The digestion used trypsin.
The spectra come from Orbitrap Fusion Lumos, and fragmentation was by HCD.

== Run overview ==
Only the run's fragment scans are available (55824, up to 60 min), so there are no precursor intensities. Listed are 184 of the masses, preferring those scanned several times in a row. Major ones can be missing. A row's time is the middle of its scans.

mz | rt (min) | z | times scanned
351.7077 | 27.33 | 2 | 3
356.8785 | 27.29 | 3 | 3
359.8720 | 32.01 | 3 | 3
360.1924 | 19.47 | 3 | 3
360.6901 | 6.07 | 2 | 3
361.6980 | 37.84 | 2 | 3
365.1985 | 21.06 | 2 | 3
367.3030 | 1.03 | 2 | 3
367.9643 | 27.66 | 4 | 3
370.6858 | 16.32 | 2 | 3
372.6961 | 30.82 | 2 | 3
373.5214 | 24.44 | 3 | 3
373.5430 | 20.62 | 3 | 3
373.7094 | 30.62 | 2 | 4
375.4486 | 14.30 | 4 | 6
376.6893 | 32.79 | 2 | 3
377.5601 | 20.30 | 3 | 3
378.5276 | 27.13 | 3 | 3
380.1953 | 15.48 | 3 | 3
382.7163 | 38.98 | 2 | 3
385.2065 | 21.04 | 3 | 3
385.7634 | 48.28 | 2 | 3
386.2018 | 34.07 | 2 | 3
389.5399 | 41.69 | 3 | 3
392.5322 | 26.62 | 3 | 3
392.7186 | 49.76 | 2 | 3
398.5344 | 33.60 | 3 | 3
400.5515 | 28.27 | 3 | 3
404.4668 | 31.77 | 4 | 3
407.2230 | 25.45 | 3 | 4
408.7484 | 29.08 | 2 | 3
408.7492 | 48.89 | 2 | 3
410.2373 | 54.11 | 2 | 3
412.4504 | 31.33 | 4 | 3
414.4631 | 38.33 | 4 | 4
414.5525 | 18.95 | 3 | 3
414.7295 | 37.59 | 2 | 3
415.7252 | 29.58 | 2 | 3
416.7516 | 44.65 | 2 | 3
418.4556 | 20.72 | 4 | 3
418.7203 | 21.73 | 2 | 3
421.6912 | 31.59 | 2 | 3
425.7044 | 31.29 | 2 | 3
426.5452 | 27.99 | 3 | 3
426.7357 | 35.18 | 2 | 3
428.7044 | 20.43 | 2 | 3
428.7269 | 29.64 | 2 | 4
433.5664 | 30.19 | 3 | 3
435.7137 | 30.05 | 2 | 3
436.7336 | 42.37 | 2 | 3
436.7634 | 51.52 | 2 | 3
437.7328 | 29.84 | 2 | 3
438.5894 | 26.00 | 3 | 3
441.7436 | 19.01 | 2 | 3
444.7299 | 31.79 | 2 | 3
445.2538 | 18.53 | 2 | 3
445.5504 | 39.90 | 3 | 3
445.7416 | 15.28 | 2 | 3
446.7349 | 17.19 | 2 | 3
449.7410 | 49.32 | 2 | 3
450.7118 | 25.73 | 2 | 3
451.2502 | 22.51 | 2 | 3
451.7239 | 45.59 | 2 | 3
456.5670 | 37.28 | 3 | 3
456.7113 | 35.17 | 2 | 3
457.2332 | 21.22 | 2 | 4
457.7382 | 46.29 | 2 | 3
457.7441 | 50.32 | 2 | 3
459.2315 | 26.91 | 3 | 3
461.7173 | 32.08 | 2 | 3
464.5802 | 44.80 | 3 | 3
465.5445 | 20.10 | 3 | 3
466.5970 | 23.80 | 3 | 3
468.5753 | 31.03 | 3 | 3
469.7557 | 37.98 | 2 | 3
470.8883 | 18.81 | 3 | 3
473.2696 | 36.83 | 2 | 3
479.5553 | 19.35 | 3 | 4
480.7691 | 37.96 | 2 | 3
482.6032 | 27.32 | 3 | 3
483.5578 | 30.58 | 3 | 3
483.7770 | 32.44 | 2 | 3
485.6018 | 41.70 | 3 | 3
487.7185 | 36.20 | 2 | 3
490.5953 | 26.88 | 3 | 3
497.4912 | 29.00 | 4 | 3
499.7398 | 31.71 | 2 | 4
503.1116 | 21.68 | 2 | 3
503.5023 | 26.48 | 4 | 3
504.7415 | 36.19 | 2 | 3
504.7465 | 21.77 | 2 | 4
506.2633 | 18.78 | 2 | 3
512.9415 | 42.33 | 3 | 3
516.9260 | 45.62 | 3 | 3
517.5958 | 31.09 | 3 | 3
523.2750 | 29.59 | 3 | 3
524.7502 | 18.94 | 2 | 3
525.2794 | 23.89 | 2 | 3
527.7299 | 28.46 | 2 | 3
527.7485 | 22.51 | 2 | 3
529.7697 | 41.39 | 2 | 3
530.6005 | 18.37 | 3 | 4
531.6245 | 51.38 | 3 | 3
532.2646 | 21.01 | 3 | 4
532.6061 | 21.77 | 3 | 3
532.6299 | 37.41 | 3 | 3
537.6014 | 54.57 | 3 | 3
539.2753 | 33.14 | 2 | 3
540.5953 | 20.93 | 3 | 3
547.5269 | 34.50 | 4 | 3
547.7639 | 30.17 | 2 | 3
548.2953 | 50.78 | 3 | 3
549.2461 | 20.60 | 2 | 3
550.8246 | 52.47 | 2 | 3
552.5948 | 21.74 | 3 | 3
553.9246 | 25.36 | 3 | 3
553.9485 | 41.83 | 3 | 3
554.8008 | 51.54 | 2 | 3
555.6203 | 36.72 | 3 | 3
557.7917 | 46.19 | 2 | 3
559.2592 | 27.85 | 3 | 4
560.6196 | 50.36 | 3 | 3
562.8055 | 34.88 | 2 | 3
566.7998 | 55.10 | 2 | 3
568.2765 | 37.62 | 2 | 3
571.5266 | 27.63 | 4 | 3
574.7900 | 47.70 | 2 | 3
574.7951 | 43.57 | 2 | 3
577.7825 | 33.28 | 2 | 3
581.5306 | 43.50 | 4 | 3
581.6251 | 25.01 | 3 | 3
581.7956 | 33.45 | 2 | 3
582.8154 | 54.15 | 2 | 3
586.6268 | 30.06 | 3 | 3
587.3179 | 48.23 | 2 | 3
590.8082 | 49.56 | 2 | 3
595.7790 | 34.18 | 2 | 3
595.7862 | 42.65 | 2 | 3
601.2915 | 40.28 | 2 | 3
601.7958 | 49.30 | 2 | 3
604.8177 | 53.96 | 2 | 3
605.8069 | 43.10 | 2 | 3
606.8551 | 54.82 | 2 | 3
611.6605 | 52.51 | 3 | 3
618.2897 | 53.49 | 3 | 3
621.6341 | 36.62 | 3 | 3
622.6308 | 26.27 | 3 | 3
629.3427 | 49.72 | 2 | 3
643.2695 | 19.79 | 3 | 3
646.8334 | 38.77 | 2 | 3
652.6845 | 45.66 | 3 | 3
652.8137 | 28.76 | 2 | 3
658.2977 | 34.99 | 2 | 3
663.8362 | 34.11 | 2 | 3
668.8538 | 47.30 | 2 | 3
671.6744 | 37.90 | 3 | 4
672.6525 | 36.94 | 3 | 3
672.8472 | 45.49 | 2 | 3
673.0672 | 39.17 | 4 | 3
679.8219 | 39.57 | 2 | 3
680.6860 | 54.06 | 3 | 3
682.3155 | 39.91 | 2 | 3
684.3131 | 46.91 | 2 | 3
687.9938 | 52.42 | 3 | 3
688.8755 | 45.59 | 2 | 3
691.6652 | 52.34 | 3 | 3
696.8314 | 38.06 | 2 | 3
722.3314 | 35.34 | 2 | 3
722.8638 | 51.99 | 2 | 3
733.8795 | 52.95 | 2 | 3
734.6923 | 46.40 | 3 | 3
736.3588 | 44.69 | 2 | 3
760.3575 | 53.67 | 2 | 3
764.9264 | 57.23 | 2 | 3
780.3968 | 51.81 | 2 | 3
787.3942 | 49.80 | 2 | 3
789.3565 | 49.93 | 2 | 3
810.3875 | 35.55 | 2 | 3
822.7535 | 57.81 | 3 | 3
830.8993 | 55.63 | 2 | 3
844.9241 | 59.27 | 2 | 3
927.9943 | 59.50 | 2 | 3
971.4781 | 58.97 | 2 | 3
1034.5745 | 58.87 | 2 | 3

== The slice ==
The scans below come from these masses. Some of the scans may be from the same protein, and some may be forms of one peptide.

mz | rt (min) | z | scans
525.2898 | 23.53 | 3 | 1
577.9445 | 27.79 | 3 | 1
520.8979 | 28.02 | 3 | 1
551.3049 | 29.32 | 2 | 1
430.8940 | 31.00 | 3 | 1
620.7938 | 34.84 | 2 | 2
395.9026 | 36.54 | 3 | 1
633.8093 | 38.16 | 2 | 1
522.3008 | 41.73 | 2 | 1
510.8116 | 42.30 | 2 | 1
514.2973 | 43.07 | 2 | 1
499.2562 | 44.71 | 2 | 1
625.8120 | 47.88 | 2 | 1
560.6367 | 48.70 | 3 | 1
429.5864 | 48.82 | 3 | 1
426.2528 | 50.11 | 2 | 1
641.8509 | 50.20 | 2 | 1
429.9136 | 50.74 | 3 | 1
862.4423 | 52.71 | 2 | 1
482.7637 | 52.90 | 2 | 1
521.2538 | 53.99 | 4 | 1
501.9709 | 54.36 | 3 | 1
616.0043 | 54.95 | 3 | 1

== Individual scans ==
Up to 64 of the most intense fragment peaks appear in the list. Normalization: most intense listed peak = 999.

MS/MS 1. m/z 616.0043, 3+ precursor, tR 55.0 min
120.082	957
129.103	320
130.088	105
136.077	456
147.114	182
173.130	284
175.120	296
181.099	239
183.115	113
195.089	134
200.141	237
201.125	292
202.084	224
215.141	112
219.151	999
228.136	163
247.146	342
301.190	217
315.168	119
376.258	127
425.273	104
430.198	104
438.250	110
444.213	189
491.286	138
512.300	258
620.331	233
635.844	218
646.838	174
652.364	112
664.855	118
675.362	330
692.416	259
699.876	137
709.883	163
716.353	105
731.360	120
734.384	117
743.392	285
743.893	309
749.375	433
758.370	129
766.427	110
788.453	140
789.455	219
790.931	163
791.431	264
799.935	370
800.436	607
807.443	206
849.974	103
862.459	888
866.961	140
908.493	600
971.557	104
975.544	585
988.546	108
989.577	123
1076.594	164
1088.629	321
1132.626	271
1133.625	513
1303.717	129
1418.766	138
Peak identities:
| m/z | ion |
|---|---|
| 147.11 | y1 +K |
| 376.26 | y3 +KT |
| 491.29 | y4 +D |
| 620.33 | y5 +E |
| 749.38 | y6 +E |
| 862.46 | y7 +L |
| 975.54 | y8 +I |
| 1088.63 | y9 +L |
| 1303.72 | y11 +SQ |
| 652.36 | y11++ |
| 709.88 | y12++ +D |
| 766.43 | y13++ +L |
| 866.96 | y15++ +SN |
| 201.13 | b2 +LS |
| 315.17 | b3 +N |
| 758.37 | b7 |
| 129.10 | y1-H2O |
| 130.09 | y1-NH3 |
| 731.36 | y6-H2O |
| 183.12 | b2-H2O |
| 173.13 | a2 |
| 430.20 | SNLD internal |
| 444.21 | LDSQ internal |
Proposed sequence: LSNLDSQLILEEDKTK
Probability: 0.99
Further peaks fit a co-eluting peptide: FVLSAGHGSSLLYSHLR [z=3] - y1 175.12, b2 247.15, y4 512.30, y5 675.36, y6 788.45, y10 1132.63

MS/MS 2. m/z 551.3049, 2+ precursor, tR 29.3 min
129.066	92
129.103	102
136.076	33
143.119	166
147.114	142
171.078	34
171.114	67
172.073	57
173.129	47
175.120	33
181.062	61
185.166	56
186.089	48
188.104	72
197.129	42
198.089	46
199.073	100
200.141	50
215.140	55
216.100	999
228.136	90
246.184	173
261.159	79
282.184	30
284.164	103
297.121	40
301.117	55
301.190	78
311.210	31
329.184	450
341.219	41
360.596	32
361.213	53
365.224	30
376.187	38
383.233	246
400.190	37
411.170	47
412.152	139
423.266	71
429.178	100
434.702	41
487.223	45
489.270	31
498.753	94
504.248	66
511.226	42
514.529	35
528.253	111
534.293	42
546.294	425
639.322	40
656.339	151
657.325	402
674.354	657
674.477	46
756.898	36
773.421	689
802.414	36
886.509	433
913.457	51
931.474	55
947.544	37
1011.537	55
Peak identities:
| m/z | ion |
|---|---|
| 147.11 | y1 +K |
| 246.18 | y2 +V |
| 361.21 | y3 +D |
| 489.27 | y4 +Q |
| 546.29 | y5 +G |
| 674.35 | y6 +Q |
| 773.42 | y7 +V |
| 886.51 | y8 +L |
| 216.10 | b2 +TN |
| 329.18 | b3 +L |
| 129.10 | y1-H2O |
| 656.34 | y6-H2O |
| 657.33 | y6-NH3 |
| 198.09 | b2-H2O |
| 199.07 | b2-NH3 |
| 188.10 | a2 |
| 301.19 | a3 |
| 186.09 | QG internal |
| 200.14 | NL-CO internal |
| 228.14 | NL internal |
| 301.12 | GQD internal |
| 341.22 | LVQ internal |
| 400.19 | GQDV internal |
| 429.18 | QGQD internal |
Proposed sequence: TNLVQGQDVK
Probability: 0.99

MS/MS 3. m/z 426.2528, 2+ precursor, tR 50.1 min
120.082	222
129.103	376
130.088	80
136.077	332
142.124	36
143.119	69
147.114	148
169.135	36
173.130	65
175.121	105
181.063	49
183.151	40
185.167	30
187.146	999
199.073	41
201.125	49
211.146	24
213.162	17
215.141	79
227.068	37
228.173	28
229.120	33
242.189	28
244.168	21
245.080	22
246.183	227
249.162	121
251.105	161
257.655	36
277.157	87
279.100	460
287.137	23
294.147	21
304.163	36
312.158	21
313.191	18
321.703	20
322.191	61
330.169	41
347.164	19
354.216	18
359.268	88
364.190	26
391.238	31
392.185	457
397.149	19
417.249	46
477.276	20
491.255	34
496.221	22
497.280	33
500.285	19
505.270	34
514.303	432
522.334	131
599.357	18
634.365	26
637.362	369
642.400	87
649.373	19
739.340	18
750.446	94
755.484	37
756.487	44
Peak identities:
| m/z | ion |
|---|---|
| 147.11 | y1 +K |
| 246.18 | y2 +V |
| 359.27 | y3 +L |
| 522.33 | y4 +Y |
| 637.36 | y5 +D |
| 750.45 | y6 +L |
| 215.14 | b2 +TL |
| 330.17 | b3 +D |
| 129.10 | y1-H2O |
| 130.09 | y1-NH3 |
| 228.17 | y2-H2O |
| 312.16 | b3-H2O |
| 187.15 | a2 |
| 417.25 | precursor-H2O++ |
| 185.17 | LV-CO internal |
| 201.13 | LD-CO internal |
| 213.16 | LV internal |
| 229.12 | LD internal |
| 249.16 | YL-CO internal |
| 251.11 | DY-CO internal |
| 277.16 | YL internal |
| 279.10 | DY internal |
| 392.19 | LDY internal |
| 491.26 | DYLV internal |
| 505.27 | LDYL internal |
| 136.08 | imm(Y) |
Proposed sequence: TLDYLVK
Probability: 0.99

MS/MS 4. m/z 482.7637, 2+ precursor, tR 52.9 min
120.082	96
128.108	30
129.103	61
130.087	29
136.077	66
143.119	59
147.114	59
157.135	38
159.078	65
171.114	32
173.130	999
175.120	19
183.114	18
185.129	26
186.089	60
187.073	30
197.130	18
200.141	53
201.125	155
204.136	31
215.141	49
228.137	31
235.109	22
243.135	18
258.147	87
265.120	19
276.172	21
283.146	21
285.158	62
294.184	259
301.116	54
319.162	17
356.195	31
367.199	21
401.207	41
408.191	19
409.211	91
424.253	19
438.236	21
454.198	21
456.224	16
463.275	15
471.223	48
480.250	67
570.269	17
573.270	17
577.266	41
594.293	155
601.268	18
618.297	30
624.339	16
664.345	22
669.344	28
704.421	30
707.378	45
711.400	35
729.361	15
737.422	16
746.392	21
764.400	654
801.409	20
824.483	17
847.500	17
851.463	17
Peak identities:
| m/z | ion |
|---|---|
| 147.11 | y1 +K |
| 294.18 | y2 +F |
| 409.21 | y3 +D |
| 480.25 | y4 +A |
| 594.29 | y5 +N |
| 707.38 | y6 +L |
| 764.40 | y7 +G |
| 201.13 | b2 +SL |
| 258.15 | b3 +G |
| 129.10 | y1-H2O |
| 130.09 | y1-NH3 |
| 276.17 | y2-H2O |
| 577.27 | y5-NH3 |
| 746.39 | y7-H2O |
| 183.11 | b2-H2O |
| 173.13 | a2 |
| 143.12 | LG-CO internal |
| 159.08 | AD-CO internal |
| 171.11 | LG internal |
| 186.09 | NA internal |
| 187.07 | AD internal |
| 200.14 | LN-CO internal |
| 228.14 | LN internal |
| 285.16 | GLN internal |
| 301.12 | NAD internal |
| 356.20 | GLNA internal |
| 120.08 | imm(F) |
Proposed sequence: SLGLNADFK
Probability: 0.99

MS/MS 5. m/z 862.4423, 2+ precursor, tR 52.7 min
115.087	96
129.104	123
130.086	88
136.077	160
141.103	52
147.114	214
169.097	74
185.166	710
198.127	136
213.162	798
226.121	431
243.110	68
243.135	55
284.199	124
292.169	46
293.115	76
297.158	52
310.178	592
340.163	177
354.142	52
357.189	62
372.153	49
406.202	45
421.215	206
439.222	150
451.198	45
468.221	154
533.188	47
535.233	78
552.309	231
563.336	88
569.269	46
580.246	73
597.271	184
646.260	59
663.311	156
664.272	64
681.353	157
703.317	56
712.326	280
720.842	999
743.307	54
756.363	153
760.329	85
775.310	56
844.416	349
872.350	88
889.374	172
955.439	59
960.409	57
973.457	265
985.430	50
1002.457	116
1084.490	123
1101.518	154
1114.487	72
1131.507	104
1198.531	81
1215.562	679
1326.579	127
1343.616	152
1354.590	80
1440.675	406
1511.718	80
Peak identities:
| m/z | ion |
|---|---|
| 147.11 | y1 +K |
| 310.18 | y2 +Y |
| 439.22 | y3 +E |
| 552.31 | y4 +L |
| 681.35 | y5 +E |
| 844.42 | y6 +Y |
| 973.46 | y7 +E |
| 1101.52 | y8 +Q |
| 1215.56 | y9 +N |
| 1343.62 | y10 +Q |
| 1440.68 | y11 +P |
| 720.84 | y11++ |
| 1511.72 | y12 +A |
| 756.36 | y12++ |
| 213.16 | b2 +VI |
| 284.20 | b3 +A |
| 129.10 | y1-H2O |
| 130.09 | y1-NH3 |
| 292.17 | y2-H2O |
| 421.22 | y3-H2O |
| 1084.49 | y8-NH3 |
| 1198.53 | y9-NH3 |
| 663.31 | y10-H2O++ |
| 712.33 | y11-NH3++ |
| 185.17 | a2 |
| 141.10 | AP-CO internal |
| 169.10 | AP internal |
| 198.13 | PQ-CO internal |
| 226.12 | PQ internal |
| 243.11 | QN internal |
| 243.14 | EL internal |
| 293.12 | EY internal |
| 297.16 | APQ internal |
| 340.16 | PQN internal |
| 354.14 | NQE-H2O internal |
| 372.15 | NQE internal |
| 406.20 | YEL internal |
| 468.22 | PQNQ internal |
| 597.27 | PQNQE internal |
| 760.33 | PQNQEY internal |
| 136.08 | imm(Y) |
Proposed sequence: VIAPQNQEYELEYK
Probability: 0.99

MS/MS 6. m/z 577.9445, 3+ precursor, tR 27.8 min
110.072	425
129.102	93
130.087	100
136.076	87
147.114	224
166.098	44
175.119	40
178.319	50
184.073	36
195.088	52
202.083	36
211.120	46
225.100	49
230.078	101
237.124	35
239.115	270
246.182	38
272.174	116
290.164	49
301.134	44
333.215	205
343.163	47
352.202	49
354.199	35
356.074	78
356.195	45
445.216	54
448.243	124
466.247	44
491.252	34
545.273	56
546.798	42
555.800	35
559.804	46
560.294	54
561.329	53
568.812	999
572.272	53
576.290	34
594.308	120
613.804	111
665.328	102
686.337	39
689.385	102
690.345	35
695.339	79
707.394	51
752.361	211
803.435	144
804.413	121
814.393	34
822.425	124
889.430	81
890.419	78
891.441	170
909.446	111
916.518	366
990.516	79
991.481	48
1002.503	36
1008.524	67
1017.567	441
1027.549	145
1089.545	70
Peak identities:
| m/z | ion |
|---|---|
| 175.12 | y1 +R |
| 491.25 | y4 +STQ |
| 665.33 | y6 +SS |
| 752.36 | y7 +S |
| 889.43 | y8 +H |
| 445.22 | y8++ |
| 1002.50 | y9 +L |
| 1089.55 | y10 +S |
| 545.27 | y10++ |
| 613.80 | y11++ +H |
| 695.34 | y12++ +Y |
| 230.08 | b2 +ND |
| 343.16 | b3 +L |
| 237.12 | y4-H2O++ |
| 560.29 | y5-H2O |
| 686.34 | y12-H2O++ |
| 202.08 | a2 |
| 572.27 | precursor-NH3+++ |
| 110.07 | imm(H) |
| 136.08 | imm(Y) |
Proposed sequence: NDLYHSLHSSSSTQR
Probability: 0.99
Further peaks fit a co-eluting peptide: HTLNQIDSVK [z=2] - y1 147.11, b2 239.12, y2 246.18, y3 333.22, b3 352.20, y4 448.24, b4 466.25, y5 561.33, b5 594.31, y6 689.39, b6 707.39, y7 803.44, b8 909.45, y8 916.52, b9 1008.52, y9 1017.57

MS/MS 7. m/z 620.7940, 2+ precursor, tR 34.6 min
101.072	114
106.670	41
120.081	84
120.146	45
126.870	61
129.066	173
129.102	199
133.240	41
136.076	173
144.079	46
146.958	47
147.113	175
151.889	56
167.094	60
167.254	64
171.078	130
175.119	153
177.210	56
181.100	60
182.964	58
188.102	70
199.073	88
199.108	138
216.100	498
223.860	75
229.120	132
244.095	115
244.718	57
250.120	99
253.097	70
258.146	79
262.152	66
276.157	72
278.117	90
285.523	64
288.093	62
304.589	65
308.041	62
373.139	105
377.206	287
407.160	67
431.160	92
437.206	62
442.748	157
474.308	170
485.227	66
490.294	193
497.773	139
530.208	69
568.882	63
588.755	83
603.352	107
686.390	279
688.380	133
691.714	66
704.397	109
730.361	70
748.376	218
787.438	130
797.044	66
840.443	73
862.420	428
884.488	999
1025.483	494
Peak identities:
| m/z | ion |
|---|---|
| 147.11 | y1 +K |
| 276.16 | y2 +E |
| 377.21 | y3 +T |
| 490.29 | y4 +L |
| 748.38 | y6 +EE |
| 862.42 | y7 +N |
| 1025.48 | y8 +Y |
| 216.10 | b2 +TN |
| 129.10 | y1-H2O |
| 258.15 | y2-H2O |
| 730.36 | y6-H2O |
| 199.07 | b2-NH3 |
| 188.10 | a2 |
| 373.14 | NEE internal |
| 407.16 | YNE internal |
| 136.08 | imm(Y) |
Proposed sequence: TNYNEELTEK
Probability: 0.99

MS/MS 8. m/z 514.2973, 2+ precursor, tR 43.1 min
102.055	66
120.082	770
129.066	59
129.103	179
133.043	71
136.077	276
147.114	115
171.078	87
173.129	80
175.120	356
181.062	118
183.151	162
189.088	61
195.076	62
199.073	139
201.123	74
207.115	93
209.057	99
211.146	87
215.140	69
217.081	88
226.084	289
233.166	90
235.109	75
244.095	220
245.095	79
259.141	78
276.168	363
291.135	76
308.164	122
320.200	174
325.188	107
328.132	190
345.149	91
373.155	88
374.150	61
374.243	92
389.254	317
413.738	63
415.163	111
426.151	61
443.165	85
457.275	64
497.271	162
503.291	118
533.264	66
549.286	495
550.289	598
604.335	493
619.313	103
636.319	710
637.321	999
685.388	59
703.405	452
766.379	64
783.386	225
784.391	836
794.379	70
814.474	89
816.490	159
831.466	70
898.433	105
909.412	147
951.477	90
Peak identities:
| m/z | ion |
|---|---|
| 147.11 | y1 +K |
| 374.24 | y3 +NL |
| 503.29 | y4 +E |
| 604.34 | y5 +T |
| 703.41 | y6 +V |
| 816.49 | y7 +I |
| 457.28 | y8++ +P |
| 325.19 | b3 +NPI |
| 129.10 | y1-H2O |
| 685.39 | y6-H2O |
| 195.08 | b2-NH3 |
| 308.16 | b3-NH3 |
| 637.32 | b6-NH3 |
| 102.06 | imm(E) |
Proposed sequence: NPIVTENLK
Probability: 0.99
Further peaks fit a co-eluting peptide: ENFSC[Carbamidomethyl]LTR [z=2] - y1 175.12, b2 244.10, y2 276.17, y3 389.25, y4 549.29, y5 636.32, y6 783.39

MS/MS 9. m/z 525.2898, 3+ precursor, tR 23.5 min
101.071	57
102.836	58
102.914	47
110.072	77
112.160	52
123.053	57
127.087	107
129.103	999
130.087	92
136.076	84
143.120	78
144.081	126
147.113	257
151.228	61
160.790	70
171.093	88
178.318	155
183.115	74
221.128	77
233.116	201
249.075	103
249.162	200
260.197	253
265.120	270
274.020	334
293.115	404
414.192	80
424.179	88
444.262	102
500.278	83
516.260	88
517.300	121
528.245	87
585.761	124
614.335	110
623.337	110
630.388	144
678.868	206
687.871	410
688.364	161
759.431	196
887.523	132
Peak identities:
| m/z | ion |
|---|---|
| 147.11 | y1 +K |
| 260.20 | y2 +L |
| 517.30 | y4 +QE |
| 630.39 | y5 +I |
| 759.43 | y6 +Q[Deamidated] |
| 887.52 | y7 +K |
| 444.26 | y7++ |
| 623.34 | y10++ +ETQ |
| 687.87 | y11++ +E |
| 129.10 | y1-H2O |
| 130.09 | y1-NH3 |
| 500.28 | y4-NH3 |
| 614.34 | y10-H2O++ |
| 183.12 | b2-NH3 |
| 101.07 | imm(Q) |
Proposed sequence: AKEETQKQ[Deamidated]IQELK
Probability: 0.99

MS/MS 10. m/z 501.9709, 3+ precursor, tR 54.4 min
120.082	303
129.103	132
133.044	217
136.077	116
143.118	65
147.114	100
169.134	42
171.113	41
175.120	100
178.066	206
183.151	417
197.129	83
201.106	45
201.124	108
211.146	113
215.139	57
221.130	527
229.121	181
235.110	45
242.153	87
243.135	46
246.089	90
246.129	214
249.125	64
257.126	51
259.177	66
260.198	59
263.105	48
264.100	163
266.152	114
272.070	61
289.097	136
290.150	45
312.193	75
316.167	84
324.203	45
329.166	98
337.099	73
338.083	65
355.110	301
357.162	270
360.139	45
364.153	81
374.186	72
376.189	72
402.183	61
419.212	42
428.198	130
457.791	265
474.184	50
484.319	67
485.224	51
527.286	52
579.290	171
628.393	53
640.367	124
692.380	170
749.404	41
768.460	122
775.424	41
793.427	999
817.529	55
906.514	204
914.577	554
Peak identities:
| m/z | ion |
|---|---|
| 147.11 | y1 +K |
| 817.53 | y7 |
| 914.58 | y8 +P |
| 457.79 | y8++ |
| 628.39 | y11++ +DLI |
| 249.13 | b2 +TF |
| 364.15 | b3 +D |
| 129.10 | y1-H2O |
| 221.13 | a2 |
| 376.19 | FDL internal |
| 527.29 | PSKDV internal |
| 120.08 | imm(F) |
Proposed sequence: TFDLIPSKDVLKK
Probability: 0.90

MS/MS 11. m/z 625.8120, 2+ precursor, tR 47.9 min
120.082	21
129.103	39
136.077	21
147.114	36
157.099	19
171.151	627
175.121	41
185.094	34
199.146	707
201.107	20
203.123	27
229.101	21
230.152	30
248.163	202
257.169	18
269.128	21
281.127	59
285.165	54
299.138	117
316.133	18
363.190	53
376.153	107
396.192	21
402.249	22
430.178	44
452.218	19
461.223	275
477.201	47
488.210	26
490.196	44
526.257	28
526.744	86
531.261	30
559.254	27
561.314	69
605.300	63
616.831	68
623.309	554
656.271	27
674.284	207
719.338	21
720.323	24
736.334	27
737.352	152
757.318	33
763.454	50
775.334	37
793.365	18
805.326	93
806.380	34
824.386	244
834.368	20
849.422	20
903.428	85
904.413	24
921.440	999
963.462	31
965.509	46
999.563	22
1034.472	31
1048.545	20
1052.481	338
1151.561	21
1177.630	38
Peak identities:
| m/z | ion |
|---|---|
| 147.11 | y1 +K |
| 248.16 | y2 +T |
| 363.19 | y3 +D |
| 526.26 | y4 +Y |
| 623.31 | y5 +P |
| 737.35 | y6 +N |
| 824.39 | y7 +S |
| 921.44 | y8 +P |
| 461.22 | y8++ |
| 1052.48 | y9 +M |
| 526.74 | y9++ |
| 1151.56 | y10 +V |
| 199.15 | b2 +VV |
| 129.10 | y1-H2O |
| 230.15 | y2-H2O |
| 605.30 | y5-H2O |
| 719.34 | y6-H2O |
| 720.32 | y6-NH3 |
| 806.38 | y7-H2O |
| 903.43 | y8-H2O |
| 904.41 | y8-NH3 |
| 452.22 | y8-H2O++ |
| 1034.47 | y9-H2O |
| 171.15 | a2 |
| 157.10 | PS-CO internal |
| 185.09 | PS internal |
| 201.11 | MP-CO internal |
| 229.10 | MP internal |
| 281.13 | PSN-H2O internal |
| 299.14 | PSN internal |
| 316.13 | MPS internal |
| 376.15 | PYD internal |
| 396.19 | PSNP internal |
| 430.18 | MPSN internal |
| 477.20 | PYDT internal |
| 490.20 | NPYD internal |
| 559.25 | PSNPY internal |
| 674.28 | PSNPYD internal |
| 136.08 | imm(Y) |
Proposed sequence: VVMPSNPYDTK
Probability: 0.99

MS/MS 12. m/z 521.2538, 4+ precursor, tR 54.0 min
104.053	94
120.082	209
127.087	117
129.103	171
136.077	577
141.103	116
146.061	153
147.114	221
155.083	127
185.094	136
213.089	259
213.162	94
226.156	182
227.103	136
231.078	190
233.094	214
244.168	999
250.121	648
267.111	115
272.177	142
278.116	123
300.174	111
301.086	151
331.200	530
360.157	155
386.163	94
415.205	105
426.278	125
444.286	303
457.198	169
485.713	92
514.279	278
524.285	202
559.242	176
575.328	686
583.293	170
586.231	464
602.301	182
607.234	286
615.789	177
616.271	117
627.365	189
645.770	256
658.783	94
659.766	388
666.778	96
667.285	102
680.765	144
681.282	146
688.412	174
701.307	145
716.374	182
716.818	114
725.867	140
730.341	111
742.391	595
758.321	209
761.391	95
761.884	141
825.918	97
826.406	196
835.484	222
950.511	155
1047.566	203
Peak identities:
| m/z | ion |
|---|---|
| 147.11 | y1 +K |
| 244.17 | y2 +P |
| 331.20 | y3 +S |
| 444.29 | y4 +L |
| 575.33 | y5 +M |
| 688.41 | y6 +I |
| 835.48 | y7 +F |
| 950.51 | y8 +D |
| 1047.57 | y9 +P |
| 524.29 | y9++ |
| 725.87 | y12++ +HEH |
| 761.39 | y13++ +A |
| 583.29 | y15+++ +PE |
| 602.30 | y16+++ +G |
| 278.12 | b2 +NY |
| 129.10 | y1-H2O |
| 226.16 | y2-H2O |
| 426.28 | y4-H2O |
| 250.12 | a2 |
| 127.09 | GP-CO internal |
| 155.08 | GP internal |
| 185.09 | SP internal |
| 213.09 | PD internal |
| 227.10 | PE internal |
| 267.11 | HE internal |
| 360.16 | PDF internal |
| 701.31 | PEAHEH internal |
| 104.05 | imm(M) |
| 120.08 | imm(F) |
| 136.08 | imm(Y) |
Proposed sequence: NYGPEAHEHPDFIMLSPK
Probability: 0.99
Further peaks fit a co-eluting peptide: LWDIGGQPR [z=2] - b2 300.17, b3 415.21, y5 514.28, y6 627.37, y7 742.39

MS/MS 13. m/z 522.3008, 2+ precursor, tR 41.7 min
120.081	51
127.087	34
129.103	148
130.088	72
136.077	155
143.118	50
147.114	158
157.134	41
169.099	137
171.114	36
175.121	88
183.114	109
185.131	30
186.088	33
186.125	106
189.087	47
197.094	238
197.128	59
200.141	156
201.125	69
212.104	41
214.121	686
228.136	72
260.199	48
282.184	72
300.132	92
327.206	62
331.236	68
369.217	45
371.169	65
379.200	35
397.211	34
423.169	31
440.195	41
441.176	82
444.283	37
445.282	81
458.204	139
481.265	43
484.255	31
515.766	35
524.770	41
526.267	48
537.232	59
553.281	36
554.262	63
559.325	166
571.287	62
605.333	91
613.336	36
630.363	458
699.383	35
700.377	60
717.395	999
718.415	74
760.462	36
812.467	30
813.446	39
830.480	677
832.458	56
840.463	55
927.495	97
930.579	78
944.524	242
Peak identities:
| m/z | ion |
|---|---|
| 147.11 | y1 +K |
| 260.20 | y2 +L |
| 331.24 | y3 +A |
| 445.28 | y4 +N |
| 559.33 | y5 +N |
| 630.36 | y6 +A |
| 717.40 | y7 +S |
| 830.48 | y8 +L |
| 944.52 | y9 +N |
| 214.12 | b2 +VN |
| 327.21 | b3 +L |
| 129.10 | y1-H2O |
| 130.09 | y1-NH3 |
| 613.34 | y6-NH3 |
| 699.38 | y7-H2O |
| 812.47 | y8-H2O |
| 813.45 | y8-NH3 |
| 927.50 | y9-NH3 |
| 197.09 | b2-NH3 |
| 397.21 | b4-NH3 |
| 186.13 | a2 |
| 157.13 | AL-CO internal |
| 183.11 | LS-H2O internal |
| 185.13 | AL internal |
| 186.09 | AN internal |
| 200.14 | NL-CO internal |
| 201.13 | LS internal |
| 228.14 | NL internal |
| 300.13 | ANN internal |
| 371.17 | ANNA internal |
Proposed sequence: VNLSANNALK
Probability: 0.99

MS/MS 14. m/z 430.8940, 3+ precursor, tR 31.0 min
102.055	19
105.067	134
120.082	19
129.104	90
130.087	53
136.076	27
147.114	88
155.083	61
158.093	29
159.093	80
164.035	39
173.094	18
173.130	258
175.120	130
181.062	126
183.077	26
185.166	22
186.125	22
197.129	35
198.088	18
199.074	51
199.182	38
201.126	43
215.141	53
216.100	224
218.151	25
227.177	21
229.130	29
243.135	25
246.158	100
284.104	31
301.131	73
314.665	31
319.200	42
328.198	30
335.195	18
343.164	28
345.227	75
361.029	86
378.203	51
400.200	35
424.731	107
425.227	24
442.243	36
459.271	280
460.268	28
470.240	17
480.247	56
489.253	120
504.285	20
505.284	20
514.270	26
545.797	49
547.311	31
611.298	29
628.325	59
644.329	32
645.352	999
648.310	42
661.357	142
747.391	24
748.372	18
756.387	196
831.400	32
Peak identities:
| m/z | ion |
|---|---|
| 147.11 | y1 +K |
| 335.20 | y3 +ST |
| 424.73 | y7++ |
| 489.25 | y8++ +E |
| 545.80 | y9++ +L |
| 129.10 | y1-H2O |
| 130.09 | y1-NH3 |
| 480.25 | y8-H2O++ |
| 183.08 | b2-H2O |
| 102.06 | a1 |
| 173.09 | a2 |
Proposed sequence: EALELRDESTK
Probability: 0.90

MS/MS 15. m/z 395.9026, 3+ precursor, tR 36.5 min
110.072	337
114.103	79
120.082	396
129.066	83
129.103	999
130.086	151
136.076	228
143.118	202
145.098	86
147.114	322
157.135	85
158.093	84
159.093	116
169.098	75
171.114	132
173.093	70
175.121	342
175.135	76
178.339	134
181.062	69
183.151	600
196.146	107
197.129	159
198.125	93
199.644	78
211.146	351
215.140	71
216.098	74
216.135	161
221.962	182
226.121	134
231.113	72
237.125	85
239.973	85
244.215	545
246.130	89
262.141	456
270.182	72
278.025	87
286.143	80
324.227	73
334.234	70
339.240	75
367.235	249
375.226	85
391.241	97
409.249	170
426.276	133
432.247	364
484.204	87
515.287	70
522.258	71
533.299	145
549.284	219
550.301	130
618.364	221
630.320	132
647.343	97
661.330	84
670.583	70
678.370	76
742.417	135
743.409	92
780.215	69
Peak identities:
| m/z | ion |
|---|---|
| 147.11 | y1 +K |
| 262.14 | y2 +D |
| 375.23 | y3 +L |
| 432.25 | y4 +G |
| 533.30 | y5 +T |
| 647.34 | y6 +N |
| 216.14 | b2 +SK |
| 426.28 | b4 +PI |
| 270.18 | b5++ +L |
| 129.10 | y1-H2O |
| 130.09 | y1-NH3 |
| 515.29 | y5-H2O |
| 742.42 | y7-H2O |
| 198.13 | b2-H2O |
| 409.25 | b4-NH3 |
| 286.14 | GLD internal |
| 339.24 | KPI internal |
Proposed sequence: SKPILNTGLDK
Probability: 0.99

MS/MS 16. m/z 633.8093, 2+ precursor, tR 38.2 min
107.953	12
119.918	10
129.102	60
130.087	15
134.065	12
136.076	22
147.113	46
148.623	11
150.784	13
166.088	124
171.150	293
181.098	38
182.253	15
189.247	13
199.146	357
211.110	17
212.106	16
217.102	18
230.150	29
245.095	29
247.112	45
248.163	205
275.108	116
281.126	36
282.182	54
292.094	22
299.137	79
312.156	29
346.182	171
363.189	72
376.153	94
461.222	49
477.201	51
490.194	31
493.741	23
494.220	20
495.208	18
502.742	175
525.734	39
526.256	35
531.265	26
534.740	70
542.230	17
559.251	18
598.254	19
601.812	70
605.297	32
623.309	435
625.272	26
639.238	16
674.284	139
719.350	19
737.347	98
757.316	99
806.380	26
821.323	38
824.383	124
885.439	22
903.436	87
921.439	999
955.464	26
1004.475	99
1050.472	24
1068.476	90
Relative to scan 11, this peptide measures about 15.99 Da heavier. Shared peaks include that scan's y2, y3, y4, y5, y6, y7, y8 and y8++. Moved by the same mass, divided by the ion's charge: that scan's y9 to 1068.48, y9++ to 534.74.
Peak identities:
| m/z | ion |
|---|---|
| 147.11 | y1 +K |
| 248.16 | y2 +T |
| 363.19 | y3 +D |
| 526.26 | y4 +Y |
| 623.31 | y5 +P |
| 312.16 | y5++ |
| 737.35 | y6 +N |
| 824.38 | y7 +S |
| 921.44 | y8 +P |
| 461.22 | y8++ |
| 1068.48 | y9 +M[Oxidation] |
| 534.74 | y9++ |
| 199.15 | b2 +VV |
| 346.18 | b3 +M[Oxidation] |
| 129.10 | y1-H2O |
| 130.09 | y1-NH3 |
| 230.15 | y2-H2O |
| 605.30 | y5-H2O |
| 806.38 | y7-H2O |
| 903.44 | y8-H2O |
| 1004.48 | y9-CH4SO |
| 1050.47 | y9-H2O |
| 502.74 | y9-CH4SO++ |
| 525.73 | y9-H2O++ |
| 282.18 | b3-CH4SO |
| 955.46 | b9-CH4SO |
| 171.15 | a2 |
| 601.81 | precursor-CH4SO++ |
| 212.11 | NP internal |
| 217.10 | M[Oxidation]P-CO internal |
| 245.10 | M[Oxidation]P internal |
| 247.11 | VM[Oxidation] internal |
| 281.13 | PSN-H2O internal |
| 299.14 | PSN internal |
| 376.15 | PYD internal |
| 477.20 | PYDT internal |
| 490.19 | NPYD internal |
| 559.25 | PSNPY internal |
| 674.28 | PSNPYD internal |
| 136.08 | imm(Y) |
Proposed sequence: VVM[Oxidation]PSNPYDTK
Probability: 0.99

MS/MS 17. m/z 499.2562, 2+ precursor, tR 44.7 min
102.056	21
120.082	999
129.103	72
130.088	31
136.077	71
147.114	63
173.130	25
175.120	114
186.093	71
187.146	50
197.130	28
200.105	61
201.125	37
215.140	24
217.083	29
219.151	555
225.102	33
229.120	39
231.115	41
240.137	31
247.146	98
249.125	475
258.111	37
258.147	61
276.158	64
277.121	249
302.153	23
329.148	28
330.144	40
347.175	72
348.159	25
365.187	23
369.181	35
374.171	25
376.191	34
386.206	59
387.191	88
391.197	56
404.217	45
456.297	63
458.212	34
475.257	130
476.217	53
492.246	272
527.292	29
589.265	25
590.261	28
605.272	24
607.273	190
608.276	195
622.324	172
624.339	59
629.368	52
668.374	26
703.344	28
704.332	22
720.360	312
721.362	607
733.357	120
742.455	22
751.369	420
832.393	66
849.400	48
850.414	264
Peak identities:
| m/z | ion |
|---|---|
| 147.11 | y1 +K |
| 276.16 | y2 +E |
| 404.22 | y3 +Q |
| 475.26 | y4 +A |
| 622.32 | y5 +F |
| 751.37 | y6 +E |
| 247.15 | b2 +FV |
| 376.19 | b3 +E |
| 129.10 | y1-H2O |
| 130.09 | y1-NH3 |
| 258.15 | y2-H2O |
| 386.21 | y3-H2O |
| 387.19 | y3-NH3 |
| 733.36 | y6-H2O |
| 219.15 | a2 |
| 200.11 | AQ internal |
| 201.13 | VE-CO internal |
| 229.12 | VE internal |
| 249.13 | EF-CO internal |
| 258.11 | QE internal |
| 277.12 | EF internal |
| 329.15 | AQE internal |
| 347.18 | FAQ internal |
| 348.16 | EFA internal |
| 476.22 | EFAQ internal |
| 102.06 | imm(E) |
| 120.08 | imm(F) |
Proposed sequence: FVEFAQEK
Probability: 0.99

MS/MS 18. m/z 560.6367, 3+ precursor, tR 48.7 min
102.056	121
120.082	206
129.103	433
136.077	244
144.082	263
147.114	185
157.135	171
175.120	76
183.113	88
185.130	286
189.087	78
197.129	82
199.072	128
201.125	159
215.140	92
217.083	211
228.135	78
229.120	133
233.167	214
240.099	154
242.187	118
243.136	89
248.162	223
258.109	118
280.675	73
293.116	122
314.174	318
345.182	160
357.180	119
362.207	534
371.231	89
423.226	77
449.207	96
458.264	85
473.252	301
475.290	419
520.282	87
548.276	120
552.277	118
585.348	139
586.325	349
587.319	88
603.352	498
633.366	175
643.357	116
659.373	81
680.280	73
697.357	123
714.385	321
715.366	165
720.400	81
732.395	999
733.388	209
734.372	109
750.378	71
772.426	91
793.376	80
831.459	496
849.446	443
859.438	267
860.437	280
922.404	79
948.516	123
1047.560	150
Peak identities:
| m/z | ion |
|---|---|
| 147.11 | y1 +K |
| 248.16 | y2 +T |
| 362.21 | y3 +N |
| 475.29 | y4 +I |
| 603.35 | y5 +Q |
| 732.40 | y6 +E |
| 831.46 | y7 +V |
| 242.19 | b2 +LK |
| 371.23 | b3 +E |
| 633.37 | b5 +YV |
| 720.40 | b6 +S |
| 849.45 | b7 +E |
| 948.52 | b8 +V |
| 129.10 | y1-H2O |
| 345.18 | y3-NH3 |
| 458.26 | y4-NH3 |
| 585.35 | y5-H2O |
| 586.33 | y5-NH3 |
| 714.39 | y6-H2O |
| 715.37 | y6-NH3 |
| 189.09 | SE-CO internal |
| 199.07 | SE-H2O internal |
| 201.13 | EV-CO internal |
| 217.08 | SE internal |
| 228.14 | IN internal |
| 229.12 | EV internal |
| 240.10 | EQ-H2O internal |
| 258.11 | EQ internal |
| 293.12 | EY internal |
| 357.18 | VEQ internal |
| 520.28 | KEYV internal |
| 102.06 | imm(E) |
| 136.08 | imm(Y) |
Proposed sequence: LKEYVSEVEQINTK
Probability: 0.99

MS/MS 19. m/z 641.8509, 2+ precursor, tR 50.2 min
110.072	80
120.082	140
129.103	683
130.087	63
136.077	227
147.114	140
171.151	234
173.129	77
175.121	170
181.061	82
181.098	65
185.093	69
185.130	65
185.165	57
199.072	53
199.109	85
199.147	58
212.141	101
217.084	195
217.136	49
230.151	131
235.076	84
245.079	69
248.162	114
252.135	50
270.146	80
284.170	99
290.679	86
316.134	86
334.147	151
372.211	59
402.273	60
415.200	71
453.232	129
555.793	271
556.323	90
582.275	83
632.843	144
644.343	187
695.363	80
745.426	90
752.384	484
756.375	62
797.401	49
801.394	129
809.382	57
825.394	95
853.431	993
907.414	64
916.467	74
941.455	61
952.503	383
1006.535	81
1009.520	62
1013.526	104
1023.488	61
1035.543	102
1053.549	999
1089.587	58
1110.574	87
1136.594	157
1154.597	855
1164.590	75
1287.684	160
Peak identities:
| m/z | ion |
|---|---|
| 175.12 | y1 +R |
| 453.23 | y3 +MF |
| 582.28 | y4 +E |
| 695.36 | y5 +I |
| 752.38 | y6 +G |
| 853.43 | y7 +T |
| 952.50 | y8 +V |
| 1053.55 | y9 +T |
| 1154.60 | y10 +T |
| 230.15 | b2 +KT |
| 1035.54 | y9-H2O |
| 1136.59 | y10-H2O |
| 212.14 | b2-H2O |
| 632.84 | precursor-H2O++ |
| 120.08 | imm(F) |
Proposed sequence: KTTVTGIEMFR
Probability: 0.99

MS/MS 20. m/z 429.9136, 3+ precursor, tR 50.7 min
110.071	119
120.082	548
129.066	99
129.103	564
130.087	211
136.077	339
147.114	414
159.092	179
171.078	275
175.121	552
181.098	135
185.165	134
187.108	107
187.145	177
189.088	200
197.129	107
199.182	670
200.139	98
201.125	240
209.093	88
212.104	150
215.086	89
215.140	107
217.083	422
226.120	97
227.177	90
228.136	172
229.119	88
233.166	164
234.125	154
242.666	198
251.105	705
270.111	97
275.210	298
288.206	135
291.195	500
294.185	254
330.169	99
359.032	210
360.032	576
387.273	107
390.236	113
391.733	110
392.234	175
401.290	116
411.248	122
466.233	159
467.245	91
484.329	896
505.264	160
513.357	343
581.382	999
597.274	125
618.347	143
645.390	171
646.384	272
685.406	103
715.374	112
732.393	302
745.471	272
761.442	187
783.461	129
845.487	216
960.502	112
Peak identities:
| m/z | ion |
|---|---|
| 147.11 | y1 +K |
| 275.21 | y2 +K |
| 390.24 | y3 +D |
| 505.26 | y4 +N[Deamidated] |
| 618.35 | y5 +L |
| 732.39 | y6 +N |
| 845.49 | y7 +L |
| 960.50 | y8 +D |
| 227.18 | b2 +LI |
| 783.46 | b7 |
| 129.10 | y1-H2O |
| 130.09 | y1-NH3 |
| 187.11 | y3-NH3++ |
| 715.37 | y6-NH3 |
| 199.18 | a2 |
Proposed sequence: LITDLNLN[Deamidated]DKK
Probability: 0.99

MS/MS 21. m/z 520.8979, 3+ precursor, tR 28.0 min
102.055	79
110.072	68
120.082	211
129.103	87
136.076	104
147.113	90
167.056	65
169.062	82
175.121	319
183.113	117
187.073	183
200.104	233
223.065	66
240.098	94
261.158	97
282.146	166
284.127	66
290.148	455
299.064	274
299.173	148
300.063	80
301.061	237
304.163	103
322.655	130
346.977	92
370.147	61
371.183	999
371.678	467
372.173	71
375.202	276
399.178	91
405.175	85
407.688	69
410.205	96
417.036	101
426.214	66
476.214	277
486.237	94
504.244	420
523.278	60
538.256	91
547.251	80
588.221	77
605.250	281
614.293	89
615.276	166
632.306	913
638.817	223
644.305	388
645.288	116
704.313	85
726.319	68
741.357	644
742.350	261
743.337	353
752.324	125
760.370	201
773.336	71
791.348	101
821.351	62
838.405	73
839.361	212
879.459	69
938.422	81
Peak identities:
| m/z | ion |
|---|---|
| 175.12 | y1 +R |
| 290.15 | y2 +D |
| 405.18 | y3 +D |
| 476.21 | y4 +A |
| 605.25 | y5 +E |
| 752.32 | y6 +F |
| 839.36 | y7 +S |
| 938.42 | y8 +V |
| 538.26 | y9++ +H |
| 588.22 | y5-NH3 |
| 821.35 | y7-H2O |
| 704.31 | b6-H2O |
| 791.35 | b7-H2O |
| 102.06 | a1 |
| 110.07 | imm(H) |
| 120.08 | imm(F) |
Proposed sequence: ENNQHVSFEADDR
Probability: 0.99

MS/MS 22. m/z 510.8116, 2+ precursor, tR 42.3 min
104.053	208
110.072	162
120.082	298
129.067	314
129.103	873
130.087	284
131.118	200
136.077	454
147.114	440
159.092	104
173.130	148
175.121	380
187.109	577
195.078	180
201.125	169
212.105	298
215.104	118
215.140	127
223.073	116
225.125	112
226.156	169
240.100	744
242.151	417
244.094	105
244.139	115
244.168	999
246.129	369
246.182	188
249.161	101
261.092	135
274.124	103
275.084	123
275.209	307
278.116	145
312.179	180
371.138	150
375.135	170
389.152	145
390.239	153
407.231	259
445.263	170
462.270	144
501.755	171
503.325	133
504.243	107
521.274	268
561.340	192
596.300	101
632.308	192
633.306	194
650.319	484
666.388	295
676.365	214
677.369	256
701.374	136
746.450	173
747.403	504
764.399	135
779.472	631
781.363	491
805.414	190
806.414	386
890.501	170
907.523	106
Peak identities:
| m/z | ion |
|---|---|
| 147.11 | y1 +K |
| 275.21 | y2 +K |
| 390.24 | y3 +D |
| 503.33 | y4 +I |
| 666.39 | y5 +Y |
| 779.47 | y6 +L |
| 907.52 | y7 +Q |
| 242.15 | b2 +IQ |
| 129.10 | y1-H2O |
| 130.09 | y1-NH3 |
| 890.50 | y7-NH3 |
| 445.26 | y7-H2O++ |
| 225.13 | b2-NH3 |
| 136.08 | imm(Y) |
Proposed sequence: IQLYIDKK
Probability: 0.99

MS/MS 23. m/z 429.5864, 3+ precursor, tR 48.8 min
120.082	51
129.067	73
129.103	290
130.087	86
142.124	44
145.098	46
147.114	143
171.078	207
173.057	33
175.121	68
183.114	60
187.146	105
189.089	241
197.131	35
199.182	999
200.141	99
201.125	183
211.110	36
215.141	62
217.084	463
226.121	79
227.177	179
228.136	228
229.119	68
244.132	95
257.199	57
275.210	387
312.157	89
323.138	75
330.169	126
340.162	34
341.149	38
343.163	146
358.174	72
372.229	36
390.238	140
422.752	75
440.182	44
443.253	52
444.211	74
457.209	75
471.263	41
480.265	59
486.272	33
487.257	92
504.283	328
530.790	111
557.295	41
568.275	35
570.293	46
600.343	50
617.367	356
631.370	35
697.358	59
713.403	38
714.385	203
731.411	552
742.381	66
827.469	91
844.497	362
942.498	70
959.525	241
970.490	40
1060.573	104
Compared with scan 20, this peptide measures about 0.98 Da lighter. Recurring here: that scan's b2, y1, y2 and y3. Shifted by that mass: scan 20's y4 to 504.28, y5 to 617.37, y6 to 731.41, y7 to 844.50, y8 to 959.53.
Peak identities:
| m/z | ion |
|---|---|
| 147.11 | y1 +K |
| 275.21 | y2 +K |
| 390.24 | y3 +D |
| 504.28 | y4 +N |
| 617.37 | y5 +L |
| 731.41 | y6 +N |
| 844.50 | y7 +L |
| 422.75 | y7++ |
| 959.53 | y8 +D |
| 480.27 | y8++ |
| 1060.57 | y9 +T |
| 530.79 | y9++ |
| 227.18 | b2 +LI |
| 443.25 | b4 +TD |
| 129.10 | y1-H2O |
| 130.09 | y1-NH3 |
| 257.20 | y2-H2O |
| 372.23 | y3-H2O |
| 486.27 | y4-H2O |
| 487.26 | y4-NH3 |
| 244.13 | y4-NH3++ |
| 600.34 | y5-NH3 |
| 713.40 | y6-H2O |
| 714.39 | y6-NH3 |
| 827.47 | y7-NH3 |
| 942.50 | y8-NH3 |
| 471.26 | y8-H2O++ |
| 199.18 | a2 |
| 187.15 | IT-CO internal |
| 189.09 | TD-CO internal |
| 197.13 | IT-H2O internal |
| 200.14 | LN-CO internal |
| 201.13 | DL-CO internal |
| 215.14 | IT internal |
| 217.08 | TD internal |
| 228.14 | LN internal |
| 229.12 | DL internal |
| 312.16 | ITD-H2O internal |
| 330.17 | ITD internal |
| 343.16 | DLN internal |
| 358.17 | NDK internal |
| 444.21 | TDLN internal |
| 457.21 | NLND internal |
Proposed sequence: LITDLNLNDKK
Probability: 0.99

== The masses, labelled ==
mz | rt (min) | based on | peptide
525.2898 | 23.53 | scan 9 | AKEETQKQ[Deamidated]IQELK
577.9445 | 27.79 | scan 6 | NDLYHSLHSSSSTQR
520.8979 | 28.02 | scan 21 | ENNQHVSFEADDR
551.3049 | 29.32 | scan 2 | TNLVQGQDVK
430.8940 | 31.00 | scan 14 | EALELRDESTK
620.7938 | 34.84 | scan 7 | TNYNEELTEK
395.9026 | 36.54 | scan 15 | SKPILNTGLDK
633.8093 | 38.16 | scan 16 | VVM[Oxidation]PSNPYDTK
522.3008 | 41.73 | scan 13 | VNLSANNALK
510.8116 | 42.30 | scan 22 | IQLYIDKK
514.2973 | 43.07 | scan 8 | NPIVTENLK
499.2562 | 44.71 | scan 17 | FVEFAQEK
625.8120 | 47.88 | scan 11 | VVMPSNPYDTK
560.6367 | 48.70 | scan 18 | LKEYVSEVEQINTK
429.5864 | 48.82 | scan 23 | LITDLNLNDKK
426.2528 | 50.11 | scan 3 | TLDYLVK
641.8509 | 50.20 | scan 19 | KTTVTGIEMFR
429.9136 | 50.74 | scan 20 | LITDLNLN[Deamidated]DKK
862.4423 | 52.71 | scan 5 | VIAPQNQEYELEYK
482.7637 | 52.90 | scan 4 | SLGLNADFK
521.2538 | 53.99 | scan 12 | NYGPEAHEHPDFIMLSPK
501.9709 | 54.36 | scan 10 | TFDLIPSKDVLKK
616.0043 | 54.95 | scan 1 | LSNLDSQLILEEDKTK